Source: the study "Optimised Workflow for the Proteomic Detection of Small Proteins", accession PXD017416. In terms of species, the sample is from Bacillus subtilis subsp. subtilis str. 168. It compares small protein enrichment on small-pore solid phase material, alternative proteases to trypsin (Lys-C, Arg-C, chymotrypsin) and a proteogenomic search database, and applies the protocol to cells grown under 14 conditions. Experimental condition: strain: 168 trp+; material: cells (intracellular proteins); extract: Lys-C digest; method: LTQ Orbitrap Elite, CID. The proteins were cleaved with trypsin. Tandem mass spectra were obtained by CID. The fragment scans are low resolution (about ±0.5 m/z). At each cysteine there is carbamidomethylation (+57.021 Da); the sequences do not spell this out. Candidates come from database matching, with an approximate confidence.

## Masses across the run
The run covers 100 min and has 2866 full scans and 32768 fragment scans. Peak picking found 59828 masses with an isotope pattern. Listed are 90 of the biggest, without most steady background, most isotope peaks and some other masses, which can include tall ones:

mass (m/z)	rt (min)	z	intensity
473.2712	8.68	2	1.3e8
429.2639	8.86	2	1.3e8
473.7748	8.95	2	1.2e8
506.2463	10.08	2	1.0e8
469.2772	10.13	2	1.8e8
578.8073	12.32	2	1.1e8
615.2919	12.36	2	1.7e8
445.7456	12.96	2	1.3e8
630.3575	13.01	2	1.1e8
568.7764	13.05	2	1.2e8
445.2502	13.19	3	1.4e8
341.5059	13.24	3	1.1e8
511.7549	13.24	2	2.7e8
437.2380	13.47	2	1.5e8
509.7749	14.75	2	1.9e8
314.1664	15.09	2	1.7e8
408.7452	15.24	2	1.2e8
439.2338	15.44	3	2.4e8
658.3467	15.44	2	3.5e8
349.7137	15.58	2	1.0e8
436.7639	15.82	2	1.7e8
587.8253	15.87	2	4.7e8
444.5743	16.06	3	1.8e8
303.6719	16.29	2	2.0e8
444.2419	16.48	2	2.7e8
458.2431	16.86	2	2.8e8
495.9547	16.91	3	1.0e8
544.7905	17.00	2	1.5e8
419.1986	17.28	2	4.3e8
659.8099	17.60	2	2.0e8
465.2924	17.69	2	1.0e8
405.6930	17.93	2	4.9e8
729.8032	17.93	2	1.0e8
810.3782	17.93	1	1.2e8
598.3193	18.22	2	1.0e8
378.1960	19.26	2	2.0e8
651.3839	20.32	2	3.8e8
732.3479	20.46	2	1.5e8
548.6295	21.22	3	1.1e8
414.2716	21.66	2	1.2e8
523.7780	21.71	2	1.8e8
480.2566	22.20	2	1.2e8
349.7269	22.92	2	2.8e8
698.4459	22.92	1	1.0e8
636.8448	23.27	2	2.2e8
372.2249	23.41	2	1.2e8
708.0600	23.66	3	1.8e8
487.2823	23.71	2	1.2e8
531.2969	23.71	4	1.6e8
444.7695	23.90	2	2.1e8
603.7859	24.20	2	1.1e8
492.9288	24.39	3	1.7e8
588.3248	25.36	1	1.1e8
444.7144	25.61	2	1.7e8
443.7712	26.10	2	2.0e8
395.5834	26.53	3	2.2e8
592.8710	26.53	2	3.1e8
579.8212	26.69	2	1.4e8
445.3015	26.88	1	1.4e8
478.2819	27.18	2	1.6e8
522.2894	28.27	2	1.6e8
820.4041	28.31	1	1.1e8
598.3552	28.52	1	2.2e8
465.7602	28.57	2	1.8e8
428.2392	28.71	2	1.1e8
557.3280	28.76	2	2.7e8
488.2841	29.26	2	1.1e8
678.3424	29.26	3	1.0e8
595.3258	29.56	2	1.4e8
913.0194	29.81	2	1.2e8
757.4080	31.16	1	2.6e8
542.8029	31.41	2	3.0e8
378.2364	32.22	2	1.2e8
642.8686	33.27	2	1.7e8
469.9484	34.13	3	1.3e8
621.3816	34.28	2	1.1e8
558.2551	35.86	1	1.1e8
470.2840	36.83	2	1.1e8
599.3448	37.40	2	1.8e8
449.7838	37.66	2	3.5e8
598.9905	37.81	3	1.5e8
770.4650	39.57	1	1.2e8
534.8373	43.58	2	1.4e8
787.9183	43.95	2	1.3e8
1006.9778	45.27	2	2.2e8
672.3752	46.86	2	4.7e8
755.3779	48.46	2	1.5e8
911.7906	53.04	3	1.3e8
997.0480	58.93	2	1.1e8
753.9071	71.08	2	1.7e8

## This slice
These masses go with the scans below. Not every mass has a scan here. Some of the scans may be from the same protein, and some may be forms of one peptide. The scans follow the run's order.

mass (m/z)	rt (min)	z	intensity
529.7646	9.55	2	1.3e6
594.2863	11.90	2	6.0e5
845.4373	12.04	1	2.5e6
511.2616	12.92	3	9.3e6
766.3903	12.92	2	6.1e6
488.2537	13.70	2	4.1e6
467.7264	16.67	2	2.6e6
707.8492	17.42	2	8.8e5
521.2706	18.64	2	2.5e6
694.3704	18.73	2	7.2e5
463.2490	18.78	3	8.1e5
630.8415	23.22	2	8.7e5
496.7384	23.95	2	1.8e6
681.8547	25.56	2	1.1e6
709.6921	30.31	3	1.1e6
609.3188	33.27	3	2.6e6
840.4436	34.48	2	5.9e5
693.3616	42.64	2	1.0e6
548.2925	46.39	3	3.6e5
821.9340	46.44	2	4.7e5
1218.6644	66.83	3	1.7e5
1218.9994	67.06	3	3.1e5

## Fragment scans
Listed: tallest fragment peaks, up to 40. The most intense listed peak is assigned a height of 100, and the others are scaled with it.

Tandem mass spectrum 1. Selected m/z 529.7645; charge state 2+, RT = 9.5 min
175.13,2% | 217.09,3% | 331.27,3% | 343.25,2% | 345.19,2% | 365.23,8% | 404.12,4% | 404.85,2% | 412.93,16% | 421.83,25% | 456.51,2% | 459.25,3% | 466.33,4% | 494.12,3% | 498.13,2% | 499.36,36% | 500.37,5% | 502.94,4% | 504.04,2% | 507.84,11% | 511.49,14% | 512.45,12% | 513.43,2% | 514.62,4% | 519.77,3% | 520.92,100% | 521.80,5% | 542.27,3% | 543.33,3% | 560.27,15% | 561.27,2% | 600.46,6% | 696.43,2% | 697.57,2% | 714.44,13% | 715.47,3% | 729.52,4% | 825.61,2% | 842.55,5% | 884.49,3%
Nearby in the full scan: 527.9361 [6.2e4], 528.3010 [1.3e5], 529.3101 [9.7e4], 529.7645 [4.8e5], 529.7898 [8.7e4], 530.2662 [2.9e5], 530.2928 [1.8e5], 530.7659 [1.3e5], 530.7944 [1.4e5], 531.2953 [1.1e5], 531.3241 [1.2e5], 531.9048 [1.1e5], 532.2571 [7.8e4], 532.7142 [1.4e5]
Peaks accounted for: 175.13 y1 | 499.36 y4 | 600.46 y5 | 714.44 y6 | 842.55 y7 | 421.83 y7^2 | 217.09 b2 | 345.19 b3 | 459.25 b4 | 560.27 b5 | 884.49 b8 | 696.43 y6-18 | 412.93 y7-18^2 | 542.27 b5-18 | 520.92 precursor-18^2 | 500.37 y4 iso1 | 561.27 b5 iso1 | 715.47 y6 iso1
Peptide: SEQNTPQVR, firm
From: DNA gyrase subunit A (gyrA, P05653)

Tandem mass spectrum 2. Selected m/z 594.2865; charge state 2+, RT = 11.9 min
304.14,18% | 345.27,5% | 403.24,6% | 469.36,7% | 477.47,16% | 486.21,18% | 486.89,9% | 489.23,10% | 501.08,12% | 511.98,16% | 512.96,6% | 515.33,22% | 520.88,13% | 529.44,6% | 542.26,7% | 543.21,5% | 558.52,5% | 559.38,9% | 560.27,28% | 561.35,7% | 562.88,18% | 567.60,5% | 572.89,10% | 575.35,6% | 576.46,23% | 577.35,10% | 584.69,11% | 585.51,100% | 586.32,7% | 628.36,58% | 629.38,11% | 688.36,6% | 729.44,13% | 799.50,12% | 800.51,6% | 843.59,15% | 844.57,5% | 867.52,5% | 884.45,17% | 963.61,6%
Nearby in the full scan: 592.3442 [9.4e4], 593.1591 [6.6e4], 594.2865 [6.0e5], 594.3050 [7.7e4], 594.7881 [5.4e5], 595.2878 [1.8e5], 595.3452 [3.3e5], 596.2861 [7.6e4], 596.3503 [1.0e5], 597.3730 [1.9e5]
Relative to scan 1, the neutral mass is about 129.04 Da heavier. The peaks in common include that scan's b3, b5 and b8. Moved by the same mass, divided by the ion's charge: that scan's y1 to 304.14 (y2 here), y4 to 628.36 (y5 here), y5 to 729.44 (y6 here), y6 to 843.59 (y7 here), y7^2 to 486.21 (y8^2 here).
Peaks accounted for: 304.14 y2 | 403.24 y3 | 628.36 y5 | 729.44 y6 | 843.59 y7 | 486.21 y8^2 | 345.27 b3 | 560.27 b5 | 884.45 b8 | 520.88 b9^2 | 477.47 y8-18^2 | 542.26 b5-18 | 867.52 b8-17 | 585.51 precursor-18^2 | 561.35 b5 iso1 | 629.38 y5 iso1 | 844.57 y7 iso1
Peptide: SEQNTPQVRE, firm
From: DNA gyrase subunit A (gyrA, P05653)

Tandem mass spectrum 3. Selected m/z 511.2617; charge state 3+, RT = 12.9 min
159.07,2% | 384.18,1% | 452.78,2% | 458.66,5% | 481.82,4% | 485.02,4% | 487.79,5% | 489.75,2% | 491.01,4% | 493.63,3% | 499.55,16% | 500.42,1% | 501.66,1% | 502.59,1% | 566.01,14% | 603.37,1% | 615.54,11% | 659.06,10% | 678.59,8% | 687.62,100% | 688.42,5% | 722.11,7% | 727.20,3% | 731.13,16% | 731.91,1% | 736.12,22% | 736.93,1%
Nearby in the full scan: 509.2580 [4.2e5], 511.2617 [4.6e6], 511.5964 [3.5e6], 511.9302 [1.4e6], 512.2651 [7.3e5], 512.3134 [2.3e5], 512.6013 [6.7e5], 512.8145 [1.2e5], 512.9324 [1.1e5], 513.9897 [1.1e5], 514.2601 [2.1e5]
Peaks accounted for: 566.01 y9^2 | 615.54 y10^2 | 659.06 y11^2 | 687.62 y12^2 | 458.66 y12^3 | 731.13 y13^2 | 487.79 y13^3 | 159.07 b2 | 678.59 y12-18^2
Peptide: ASGSVNREQEDIVK, good
From: PTS system glucose-specific EIICBA component (ptsG, P20166)

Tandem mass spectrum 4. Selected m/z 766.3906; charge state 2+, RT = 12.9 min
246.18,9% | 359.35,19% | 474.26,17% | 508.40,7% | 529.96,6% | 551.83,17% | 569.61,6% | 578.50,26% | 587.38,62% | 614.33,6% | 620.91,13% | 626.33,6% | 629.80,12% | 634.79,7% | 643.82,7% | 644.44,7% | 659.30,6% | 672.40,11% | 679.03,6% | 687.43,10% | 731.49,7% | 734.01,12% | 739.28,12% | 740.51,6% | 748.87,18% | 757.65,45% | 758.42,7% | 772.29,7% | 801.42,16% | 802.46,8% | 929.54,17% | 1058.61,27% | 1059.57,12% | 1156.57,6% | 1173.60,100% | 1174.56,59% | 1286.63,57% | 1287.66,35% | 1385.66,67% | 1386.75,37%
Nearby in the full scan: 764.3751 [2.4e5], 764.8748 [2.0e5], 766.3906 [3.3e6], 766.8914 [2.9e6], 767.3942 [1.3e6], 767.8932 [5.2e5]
Peaks accounted for: 246.18 y2 | 359.35 y3 | 474.26 y4 | 731.49 y6 | 687.43 y12^2 | 672.40 b7 | 801.42 b8 | 929.54 b9 | 1058.61 b10 | 529.96 b10^2 | 1173.60 b11 | 587.38 b11^2 | 1286.63 b12 | 643.82 b12^2 | 1385.66 b13 | 1156.57 b11-17 | 644.44 a7 | 757.65 precursor-18^2 | 802.46 b8 iso1 | 1059.57 b10 iso1 | 1174.56 b11 iso1 | 1287.66 b12 iso1 | 1386.75 b13 iso1
Peptide: ASGSVNREQEDIVK, firm
From: PTS system glucose-specific EIICBA component (ptsG, P20166)

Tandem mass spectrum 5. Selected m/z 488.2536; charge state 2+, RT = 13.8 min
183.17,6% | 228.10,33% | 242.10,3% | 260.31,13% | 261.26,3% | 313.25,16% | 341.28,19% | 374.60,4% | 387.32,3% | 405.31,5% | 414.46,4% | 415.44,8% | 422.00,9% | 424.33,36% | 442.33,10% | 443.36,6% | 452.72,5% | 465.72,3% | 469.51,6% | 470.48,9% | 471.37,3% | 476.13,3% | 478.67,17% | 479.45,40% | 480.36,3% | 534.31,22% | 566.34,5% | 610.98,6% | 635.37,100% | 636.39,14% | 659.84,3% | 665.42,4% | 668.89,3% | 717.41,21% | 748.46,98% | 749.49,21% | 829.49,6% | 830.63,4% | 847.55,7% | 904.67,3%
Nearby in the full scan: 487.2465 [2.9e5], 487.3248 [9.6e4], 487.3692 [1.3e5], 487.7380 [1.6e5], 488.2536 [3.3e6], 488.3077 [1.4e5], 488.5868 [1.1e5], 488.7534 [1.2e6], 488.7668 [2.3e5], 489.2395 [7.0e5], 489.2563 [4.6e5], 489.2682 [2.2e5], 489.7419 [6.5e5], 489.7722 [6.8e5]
Peaks accounted for: 405.31 y3 | 534.31 y4 | 635.37 y5 | 748.46 y6 | 847.55 y7 | 904.67 y8 | 452.72 y8^2 | 228.10 b3 | 341.28 b4 | 442.33 b5 | 387.32 y3-18 | 313.25 a4 | 424.33 y7^2 or b5-18 | 479.45 precursor-18^2 | 636.39 y5 iso1 | 749.49 y6 iso1
Peptide: AGVITEEEK, firm
From: UPF0291 protein YnzC (ynzC, O31818)

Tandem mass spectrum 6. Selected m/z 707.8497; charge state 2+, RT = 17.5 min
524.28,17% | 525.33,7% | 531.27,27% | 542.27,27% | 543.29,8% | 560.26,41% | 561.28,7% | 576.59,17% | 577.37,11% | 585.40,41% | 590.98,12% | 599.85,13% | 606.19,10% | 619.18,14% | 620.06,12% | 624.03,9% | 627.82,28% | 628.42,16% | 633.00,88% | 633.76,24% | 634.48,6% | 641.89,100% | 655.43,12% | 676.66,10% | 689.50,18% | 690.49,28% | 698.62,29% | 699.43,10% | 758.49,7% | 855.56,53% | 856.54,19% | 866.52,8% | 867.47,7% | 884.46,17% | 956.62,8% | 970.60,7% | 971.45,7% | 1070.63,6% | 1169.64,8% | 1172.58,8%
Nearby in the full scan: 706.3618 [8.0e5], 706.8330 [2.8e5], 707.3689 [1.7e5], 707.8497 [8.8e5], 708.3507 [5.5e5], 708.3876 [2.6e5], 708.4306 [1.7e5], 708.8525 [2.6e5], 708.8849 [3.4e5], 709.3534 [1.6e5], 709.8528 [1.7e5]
Relative to scan 2, the neutral mass is about 227.13 Da heavier. Recurring here: that scan's b5 and b8. Shifted by that mass, divided by the ion's charge: scan 2's y2 to 531.27 (y4 here), y5 to 855.56 (y7 here), y6 to 956.62 (y8 here), y7 to 1070.63 (y9 here), y8^2 to 599.85 (y10^2 here).
Peaks accounted for: 531.27 y4 | 758.49 y6 | 855.56 y7 | 956.62 y8 | 1070.63 y9 | 599.85 y10^2 | 560.26 b5 | 884.46 b8 | 1169.64 b10 | 585.40 b10^2 | 641.89 b11^2 | 542.27 b5-18 | 866.52 b8-18 | 561.28 b5 iso1 | 856.54 y7 iso1
Peptide: SEQNTPQVREIN, firm
From: DNA gyrase subunit A (gyrA, P05653)

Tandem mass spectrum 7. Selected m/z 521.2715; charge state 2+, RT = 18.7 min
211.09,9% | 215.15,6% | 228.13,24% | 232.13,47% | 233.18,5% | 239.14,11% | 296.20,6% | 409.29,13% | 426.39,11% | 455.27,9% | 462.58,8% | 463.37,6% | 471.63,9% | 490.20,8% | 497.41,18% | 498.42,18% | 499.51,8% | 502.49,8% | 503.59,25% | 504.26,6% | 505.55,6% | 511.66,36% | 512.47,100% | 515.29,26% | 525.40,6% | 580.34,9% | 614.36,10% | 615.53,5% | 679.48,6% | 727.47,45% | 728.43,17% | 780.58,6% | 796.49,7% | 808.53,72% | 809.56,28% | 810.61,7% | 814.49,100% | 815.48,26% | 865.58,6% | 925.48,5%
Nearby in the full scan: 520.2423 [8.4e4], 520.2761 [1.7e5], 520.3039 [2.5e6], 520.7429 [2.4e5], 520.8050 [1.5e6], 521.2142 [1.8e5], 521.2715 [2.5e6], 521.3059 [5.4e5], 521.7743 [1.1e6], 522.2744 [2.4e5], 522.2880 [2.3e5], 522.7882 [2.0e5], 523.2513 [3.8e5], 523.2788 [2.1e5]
Peaks accounted for: 580.34 y6 | 727.47 y7 | 814.49 y8 | 228.13 b2 | 925.48 y9-17 | 211.09 b2-17 | 512.47 precursor-18^2 | 728.43 y7 iso1 | 815.48 y8 iso1
Peptide: VQSFGAAYAK, good
From: Aminopyrimidine aminohydrolase (tenA, P25052)

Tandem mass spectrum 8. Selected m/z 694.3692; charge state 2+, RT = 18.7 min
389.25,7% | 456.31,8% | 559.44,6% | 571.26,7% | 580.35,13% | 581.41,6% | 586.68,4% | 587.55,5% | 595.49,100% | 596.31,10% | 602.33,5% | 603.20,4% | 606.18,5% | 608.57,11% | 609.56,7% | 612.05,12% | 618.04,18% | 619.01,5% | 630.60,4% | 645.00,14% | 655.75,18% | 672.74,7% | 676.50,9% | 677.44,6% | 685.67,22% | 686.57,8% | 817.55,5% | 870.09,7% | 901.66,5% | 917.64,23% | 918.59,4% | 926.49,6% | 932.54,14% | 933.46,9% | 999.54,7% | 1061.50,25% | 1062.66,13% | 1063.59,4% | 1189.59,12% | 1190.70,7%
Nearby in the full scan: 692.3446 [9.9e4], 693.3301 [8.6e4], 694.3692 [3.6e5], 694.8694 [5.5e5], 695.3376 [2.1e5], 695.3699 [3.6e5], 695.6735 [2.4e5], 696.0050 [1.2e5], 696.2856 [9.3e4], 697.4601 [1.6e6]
Peaks accounted for: 389.25 y3 | 559.44 y5 | 817.55 y7 | 932.54 y8 | 1061.50 y9 | 1189.59 y10 | 595.49 y10^2 | 645.00 y11^2 | 456.31 b4 | 571.26 b5 | 999.54 b9 | 685.67 precursor-18^2 | 933.46 y8 iso1 | 1062.66 y9 iso1 | 1190.70 y10 iso1
Peptide: VVKEDEEAVLEK, firm
From: Swarming motility protein SwrD (swrD, C0H412)

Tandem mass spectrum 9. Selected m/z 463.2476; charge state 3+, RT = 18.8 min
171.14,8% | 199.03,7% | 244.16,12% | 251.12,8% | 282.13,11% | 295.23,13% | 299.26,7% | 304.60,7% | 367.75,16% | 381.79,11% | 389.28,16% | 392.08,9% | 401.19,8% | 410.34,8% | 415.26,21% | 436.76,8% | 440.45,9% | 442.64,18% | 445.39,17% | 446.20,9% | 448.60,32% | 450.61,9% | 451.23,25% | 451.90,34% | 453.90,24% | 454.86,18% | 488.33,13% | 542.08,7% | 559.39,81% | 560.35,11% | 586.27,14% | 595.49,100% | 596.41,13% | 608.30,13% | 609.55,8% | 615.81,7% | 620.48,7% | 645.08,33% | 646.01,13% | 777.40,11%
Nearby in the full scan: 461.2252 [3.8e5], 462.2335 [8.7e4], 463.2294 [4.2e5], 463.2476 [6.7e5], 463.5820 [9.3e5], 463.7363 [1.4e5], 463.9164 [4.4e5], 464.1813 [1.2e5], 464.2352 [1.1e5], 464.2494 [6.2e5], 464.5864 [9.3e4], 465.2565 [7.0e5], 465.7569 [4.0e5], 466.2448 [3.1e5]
The same neutral mass as scan 8, in a different charge state and at about the same time. The peaks in common include scan 8's y3, y5, y10^2 and y11^2.
Peaks accounted for: 389.28 y3 | 488.33 y4 | 559.39 y5 | 595.49 y10^2 | 645.08 y11^2 | 199.03 b2 | 415.26 b7^2 | 450.61 b8^2 | 171.14 a2 | 299.26 a3 | 560.35 y5 iso1
Peptide: VVKEDEEAVLEK, fair
From: Swarming motility protein SwrD (swrD, C0H412), if the peptide is right

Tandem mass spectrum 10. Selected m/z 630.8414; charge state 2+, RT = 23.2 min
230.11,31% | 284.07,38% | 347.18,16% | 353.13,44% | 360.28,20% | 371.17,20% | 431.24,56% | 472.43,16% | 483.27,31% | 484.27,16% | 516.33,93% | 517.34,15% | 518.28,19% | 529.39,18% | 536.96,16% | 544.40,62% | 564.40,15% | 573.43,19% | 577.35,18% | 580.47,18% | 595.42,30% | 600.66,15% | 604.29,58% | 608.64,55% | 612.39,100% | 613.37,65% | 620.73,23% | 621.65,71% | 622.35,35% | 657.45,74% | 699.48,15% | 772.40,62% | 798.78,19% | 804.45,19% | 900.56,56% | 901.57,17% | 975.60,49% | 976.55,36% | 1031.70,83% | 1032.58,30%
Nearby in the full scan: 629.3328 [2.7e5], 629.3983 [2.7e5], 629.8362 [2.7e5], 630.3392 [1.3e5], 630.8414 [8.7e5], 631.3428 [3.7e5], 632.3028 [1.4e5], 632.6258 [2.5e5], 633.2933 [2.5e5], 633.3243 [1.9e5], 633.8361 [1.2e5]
Peaks accounted for: 360.28 y3 | 431.24 y4 | 544.40 y5 | 657.45 y6 | 772.40 y7 | 900.56 y8 | 1031.70 y9 | 516.33 y9^2 | 580.47 y10^2 | 230.11 b2 | 604.29 b5 | 621.65 precursor-18^2 | 1032.58 y9 iso1
Peptide: TQMQDIIAGRK, firm
From: PTS system glucose-specific EIICBA component (ptsG, P20166)

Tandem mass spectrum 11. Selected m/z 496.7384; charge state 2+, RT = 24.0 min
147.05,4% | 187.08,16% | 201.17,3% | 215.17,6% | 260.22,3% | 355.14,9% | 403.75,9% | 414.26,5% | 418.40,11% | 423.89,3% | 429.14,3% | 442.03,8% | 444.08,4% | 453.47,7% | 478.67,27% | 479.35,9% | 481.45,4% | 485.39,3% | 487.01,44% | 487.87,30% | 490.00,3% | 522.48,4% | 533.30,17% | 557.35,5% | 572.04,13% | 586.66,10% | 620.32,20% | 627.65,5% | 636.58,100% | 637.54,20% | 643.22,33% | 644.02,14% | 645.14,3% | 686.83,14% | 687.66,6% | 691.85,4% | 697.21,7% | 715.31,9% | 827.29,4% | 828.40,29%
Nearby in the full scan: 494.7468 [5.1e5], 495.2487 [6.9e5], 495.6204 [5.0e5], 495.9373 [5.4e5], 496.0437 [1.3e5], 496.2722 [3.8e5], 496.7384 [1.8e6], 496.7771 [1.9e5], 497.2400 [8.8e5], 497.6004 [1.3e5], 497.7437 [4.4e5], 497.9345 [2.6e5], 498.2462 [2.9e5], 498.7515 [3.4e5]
Peaks accounted for: 147.05 y1 | 260.22 y2 | 418.40 y4 | 533.30 y5 | 620.32 y6 | 403.75 y7^2 | 187.08 b2 | 355.14 b3-18 | 557.35 b5-18 | 715.31 b7-18 | 828.40 b8-18
Peptide: EGWSDSAIK, firm
From: Aminopyrimidine aminohydrolase (tenA, P25052)

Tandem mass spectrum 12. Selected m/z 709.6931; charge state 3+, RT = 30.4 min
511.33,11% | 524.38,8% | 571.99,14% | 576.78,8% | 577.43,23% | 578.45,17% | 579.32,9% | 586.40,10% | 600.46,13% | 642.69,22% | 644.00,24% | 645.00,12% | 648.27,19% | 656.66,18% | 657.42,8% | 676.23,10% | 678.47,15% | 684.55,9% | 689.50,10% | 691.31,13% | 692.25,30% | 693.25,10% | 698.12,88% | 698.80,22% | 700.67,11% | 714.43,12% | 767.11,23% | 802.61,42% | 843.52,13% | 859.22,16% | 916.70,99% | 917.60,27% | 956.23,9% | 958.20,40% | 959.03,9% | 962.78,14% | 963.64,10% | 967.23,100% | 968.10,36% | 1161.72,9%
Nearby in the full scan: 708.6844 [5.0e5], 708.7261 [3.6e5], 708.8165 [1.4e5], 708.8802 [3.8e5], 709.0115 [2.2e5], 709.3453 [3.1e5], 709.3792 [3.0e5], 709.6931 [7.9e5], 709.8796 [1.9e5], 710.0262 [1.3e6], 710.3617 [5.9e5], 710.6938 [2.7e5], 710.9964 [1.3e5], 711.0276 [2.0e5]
Peaks accounted for: 714.43 y6 | 843.52 y7 | 571.99 y10^2 | 600.46 y11^2 | 644.00 y12^2 | 767.11 y14^2 | 802.61 y15^2 | 859.22 y16^2 | 916.70 y17^2 | 967.23 y18^2 | 524.38 b5 | 642.69 b13^2 | 958.20 y18-18^2
Peptide: GHTDIAFVSGPMAEPINRSK, firm
From: Catabolite control protein A (ccpA, P25144)

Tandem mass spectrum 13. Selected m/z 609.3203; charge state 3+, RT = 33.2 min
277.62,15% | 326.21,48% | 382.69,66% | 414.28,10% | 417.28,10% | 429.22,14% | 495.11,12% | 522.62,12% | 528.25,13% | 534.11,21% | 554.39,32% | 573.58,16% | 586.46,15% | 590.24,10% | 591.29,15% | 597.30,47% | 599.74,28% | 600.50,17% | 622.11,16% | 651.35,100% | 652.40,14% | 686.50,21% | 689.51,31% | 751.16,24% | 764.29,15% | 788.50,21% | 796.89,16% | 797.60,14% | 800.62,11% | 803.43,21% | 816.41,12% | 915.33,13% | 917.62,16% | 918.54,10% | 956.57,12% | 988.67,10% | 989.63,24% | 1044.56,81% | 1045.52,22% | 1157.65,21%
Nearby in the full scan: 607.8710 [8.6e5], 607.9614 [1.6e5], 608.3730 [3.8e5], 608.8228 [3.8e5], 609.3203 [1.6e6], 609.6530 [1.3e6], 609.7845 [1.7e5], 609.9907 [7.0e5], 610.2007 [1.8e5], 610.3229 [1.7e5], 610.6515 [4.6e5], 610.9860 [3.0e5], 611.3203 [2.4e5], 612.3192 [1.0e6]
Peaks accounted for: 417.28 y3 | 554.39 y4 | 277.62 y4^2 | 651.35 y5 | 764.29 y6 | 382.69 y6^2 | 622.11 y10^2 | 686.50 y11^2 | 751.16 y12^2 | 800.62 y13^2 | 534.11 y13^3 | 326.21 b3 | 816.41 b7-18 | 1044.56 b9-18 | 1157.65 b10-18 | 652.40 y5 iso1 | 1045.52 b9-18 iso1
Peptide: EPVEEHIVELPHRIE, firm
From: Catabolite control protein A (ccpA, P25144)

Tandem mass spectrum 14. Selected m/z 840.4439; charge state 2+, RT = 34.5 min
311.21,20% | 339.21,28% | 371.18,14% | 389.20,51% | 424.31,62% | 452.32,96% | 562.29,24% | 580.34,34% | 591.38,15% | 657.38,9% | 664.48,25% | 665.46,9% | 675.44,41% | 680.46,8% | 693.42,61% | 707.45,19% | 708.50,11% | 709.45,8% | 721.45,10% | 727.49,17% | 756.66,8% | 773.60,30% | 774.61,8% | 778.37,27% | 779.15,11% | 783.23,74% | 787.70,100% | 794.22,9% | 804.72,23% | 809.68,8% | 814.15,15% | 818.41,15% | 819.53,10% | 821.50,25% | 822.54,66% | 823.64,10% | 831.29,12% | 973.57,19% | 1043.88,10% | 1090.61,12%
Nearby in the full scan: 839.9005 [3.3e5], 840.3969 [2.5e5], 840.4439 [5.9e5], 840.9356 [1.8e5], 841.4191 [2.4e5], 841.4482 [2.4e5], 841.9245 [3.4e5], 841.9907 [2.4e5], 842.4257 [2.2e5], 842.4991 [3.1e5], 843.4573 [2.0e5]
Peaks accounted for: 707.45 y7 | 822.54 y8 | 562.29 y11^2 | 783.23 y15^2 | 973.57 b9 | 831.29 precursor-18^2 | 708.50 y7 iso1 | 823.64 y8 iso1
Peptide: DARTLTISDTGIGMTK, good
From: Chaperone protein HtpG (htpG, P46208)

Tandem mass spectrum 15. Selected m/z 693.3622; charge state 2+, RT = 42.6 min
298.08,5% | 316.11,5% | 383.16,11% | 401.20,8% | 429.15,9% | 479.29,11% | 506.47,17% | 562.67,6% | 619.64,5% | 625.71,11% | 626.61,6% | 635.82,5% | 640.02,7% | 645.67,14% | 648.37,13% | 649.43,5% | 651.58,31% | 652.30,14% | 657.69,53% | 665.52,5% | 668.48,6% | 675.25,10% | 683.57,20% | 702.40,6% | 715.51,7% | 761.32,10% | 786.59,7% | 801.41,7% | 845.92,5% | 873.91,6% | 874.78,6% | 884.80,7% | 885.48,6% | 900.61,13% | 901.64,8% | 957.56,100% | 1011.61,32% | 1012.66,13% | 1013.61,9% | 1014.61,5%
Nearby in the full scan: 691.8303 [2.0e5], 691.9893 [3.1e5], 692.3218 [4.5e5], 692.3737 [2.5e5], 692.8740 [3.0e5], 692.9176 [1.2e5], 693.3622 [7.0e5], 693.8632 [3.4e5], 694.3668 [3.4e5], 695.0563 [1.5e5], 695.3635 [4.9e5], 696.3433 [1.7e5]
Peaks accounted for: 648.37 y6 | 761.32 y7 | 957.56 y9 | 479.29 y9^2 | 316.11 b3 | 429.15 b4 | 298.08 b3-18 | 401.20 a4 | 649.43 y6 iso1
Peptide: EADIPVIN[Deamidated]GLTDK, tentative
From: Ornithine carbamoyltransferase (argF, P18186), if the peptide is right

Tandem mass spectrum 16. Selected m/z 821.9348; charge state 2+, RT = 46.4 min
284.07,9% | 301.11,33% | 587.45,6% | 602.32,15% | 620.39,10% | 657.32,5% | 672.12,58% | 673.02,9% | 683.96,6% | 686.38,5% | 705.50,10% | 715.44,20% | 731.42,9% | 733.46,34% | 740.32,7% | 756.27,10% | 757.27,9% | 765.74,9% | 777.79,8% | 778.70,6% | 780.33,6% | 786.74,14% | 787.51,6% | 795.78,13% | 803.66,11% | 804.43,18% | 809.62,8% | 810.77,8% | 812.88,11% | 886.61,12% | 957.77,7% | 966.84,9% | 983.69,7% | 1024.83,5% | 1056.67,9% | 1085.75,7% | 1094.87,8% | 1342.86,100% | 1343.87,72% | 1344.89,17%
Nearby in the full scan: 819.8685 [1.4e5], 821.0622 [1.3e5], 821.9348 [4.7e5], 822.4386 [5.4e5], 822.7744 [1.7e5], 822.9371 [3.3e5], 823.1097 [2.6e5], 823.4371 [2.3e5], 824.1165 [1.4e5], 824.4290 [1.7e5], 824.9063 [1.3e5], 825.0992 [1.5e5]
Peaks accounted for: 587.45 y5 | 886.61 y8 | 957.77 y9 | 1085.75 y10 | 1342.86 y12 | 672.12 y12^2 | 301.11 b2 | 686.38 b5 | 1056.67 b9 | 731.42 y13-18^2 | 740.32 b6-17 | 812.88 precursor-18^2 | 1343.87 y12 iso1
Peptide: YHPCQALADLLTIK, good
From: Ornithine carbamoyltransferase (argF, P18186)

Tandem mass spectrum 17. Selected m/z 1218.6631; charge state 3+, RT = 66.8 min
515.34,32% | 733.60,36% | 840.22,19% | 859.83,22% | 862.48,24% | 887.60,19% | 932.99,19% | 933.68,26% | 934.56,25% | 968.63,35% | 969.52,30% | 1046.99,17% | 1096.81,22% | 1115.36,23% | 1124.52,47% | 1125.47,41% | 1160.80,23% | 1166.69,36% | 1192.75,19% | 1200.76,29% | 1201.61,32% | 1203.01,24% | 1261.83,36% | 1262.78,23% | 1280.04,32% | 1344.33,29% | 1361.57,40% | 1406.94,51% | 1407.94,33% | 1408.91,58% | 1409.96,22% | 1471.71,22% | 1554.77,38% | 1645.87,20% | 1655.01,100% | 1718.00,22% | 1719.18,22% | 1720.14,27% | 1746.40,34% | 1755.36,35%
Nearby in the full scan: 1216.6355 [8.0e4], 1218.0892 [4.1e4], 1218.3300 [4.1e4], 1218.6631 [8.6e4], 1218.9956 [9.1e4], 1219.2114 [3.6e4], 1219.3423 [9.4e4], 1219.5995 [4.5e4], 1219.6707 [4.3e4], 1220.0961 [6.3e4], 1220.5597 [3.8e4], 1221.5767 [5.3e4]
Peaks accounted for: 733.60 y7 | 862.48 y8 | 933.68 y9 | 1160.80 y11 | 1261.83 y12 | 1408.91 y13 | 1718.00 y16 | 859.83 y16^2 | 1124.52 y21^2 | 1096.81 b10 | 1406.94 b13 | 1115.36 y21-18^2 | 968.63 b9 or b18^2 | 1262.78 y12 iso1 | 1407.94 b13 iso1 | 1409.96 y13 iso1 | 1719.18 y16 iso1
Peptide: LLEVDLDAVKPNVPSLMTPIVFTNLAEGETVSIK picked at isotope +1, speculative; else LLEVDLDAVKPN[Deamidated]VPSLMTPIVFTNLAEGETVSIK, speculative; else LLEVDLDAVKPNVPSLMTPIVFTN[Deamidated]LAEGETVSIK, speculative
From: PTS system glucose-specific EIICBA component (ptsG, P20166), if the peptide is right

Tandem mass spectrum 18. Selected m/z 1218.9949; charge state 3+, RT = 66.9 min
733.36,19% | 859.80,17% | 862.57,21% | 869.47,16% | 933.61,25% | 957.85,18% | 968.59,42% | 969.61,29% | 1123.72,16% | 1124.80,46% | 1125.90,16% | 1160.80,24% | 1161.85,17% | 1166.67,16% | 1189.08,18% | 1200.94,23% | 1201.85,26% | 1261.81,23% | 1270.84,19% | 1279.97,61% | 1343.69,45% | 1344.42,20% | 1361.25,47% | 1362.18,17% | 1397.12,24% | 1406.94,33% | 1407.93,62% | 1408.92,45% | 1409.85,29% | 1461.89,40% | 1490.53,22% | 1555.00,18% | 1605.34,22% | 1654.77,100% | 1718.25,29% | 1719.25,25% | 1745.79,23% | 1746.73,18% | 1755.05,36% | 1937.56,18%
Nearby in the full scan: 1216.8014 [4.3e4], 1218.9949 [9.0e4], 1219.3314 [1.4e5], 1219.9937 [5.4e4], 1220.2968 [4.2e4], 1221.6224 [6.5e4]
Peaks accounted for: 862.57 y8 | 933.61 y9 | 1409.85 y13 | 1124.80 y21^2 | 1279.97 y24^2 | 1344.42 y25^2 | 869.47 b8 | 968.59 b9 | 1407.93 b13 | 1123.72 b21^2 | 1461.89 b27^2 | 1490.53 b28^2 | 1555.00 b29^2 | 1605.34 b30^2 | 1654.77 b31^2 | 1755.05 b33^2 | 969.61 b9 iso1 | 1408.92 b13 iso1
Peptide: LLEVDLDAVKPN[Deamidated]VPSLMTPIVFTN[Deamidated]LAEGETVSIK, speculative; else LLEVDLDAVKPN[Deamidated]VPSLMTPIVFTNLAEGETVSIK picked at isotope +1, speculative; else LLEVDLDAVKPNVPSLMTPIVFTN[Deamidated]LAEGETVSIK picked at isotope +1, speculative
The 1 Da shift has two readings: isotope or deamidation.
From: PTS system glucose-specific EIICBA component (ptsG, P20166), if the peptide is right

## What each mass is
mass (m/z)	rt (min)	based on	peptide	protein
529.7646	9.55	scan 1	SEQNTPQVR	gyrA
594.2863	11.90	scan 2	SEQNTPQVRE	gyrA
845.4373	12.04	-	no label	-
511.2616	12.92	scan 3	ASGSVNREQEDIVK	ptsG
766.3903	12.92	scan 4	ASGSVNREQEDIVK	ptsG
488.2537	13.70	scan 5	AGVITEEEK	ynzC
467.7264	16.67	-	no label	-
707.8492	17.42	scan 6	SEQNTPQVREIN	gyrA
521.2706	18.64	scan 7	VQSFGAAYAK	tenA
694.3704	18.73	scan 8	VVKEDEEAVLEK	swrD
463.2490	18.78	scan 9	VVKEDEEAVLEK (uncertain)	swrD, if the peptide is right
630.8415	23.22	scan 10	TQMQDIIAGRK	ptsG
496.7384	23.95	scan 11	EGWSDSAIK	tenA
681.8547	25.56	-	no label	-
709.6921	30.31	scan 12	GHTDIAFVSGPMAEPINRSK	ccpA
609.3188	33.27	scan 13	EPVEEHIVELPHRIE	ccpA
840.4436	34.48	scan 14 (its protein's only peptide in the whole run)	DARTLTISDTGIGMTK	htpG (rests on one peptide)
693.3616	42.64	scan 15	EADIPVIN[Deamidated]GLTDK (uncertain)	argF, if the peptide is right
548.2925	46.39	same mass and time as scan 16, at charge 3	YHPCQALADLLTIK	argF
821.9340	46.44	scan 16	YHPCQALADLLTIK	argF
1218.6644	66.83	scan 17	LLEVDLDAVKPNVPSLMTPIVFTNLAEGETVSIK picked at isotope +1 (only a guess)	ptsG, if the peptide is right
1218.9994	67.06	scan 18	LLEVDLDAVKPN[Deamidated]VPSLMTPIVFTN[Deamidated]LAEGETVSIK (only a guess)	ptsG, if the peptide is right

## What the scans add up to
- Scans 1, 2 and 6: 3 peptides of DNA gyrase subunit A (gyrA, P05653). These scans cover residues 2-13 of its 821 residues.
- Scans 3, 4 and 10: 2 peptides of PTS system glucose-specific EIICBA component (ptsG, P20166). These scans cover residues 508-518 and 683-696 of its 699 residues. Scans 17 and 18 may belong here too.
- Scans 7 and 11: 2 peptides of Aminopyrimidine aminohydrolase (tenA, P25052). These scans cover residues 54-63 and 216-224 of its 236 residues.
- Scans 12 and 13: 2 peptides of Catabolite control protein A (ccpA, P25144). These scans cover residues 177-196 and 313-327 of its 334 residues.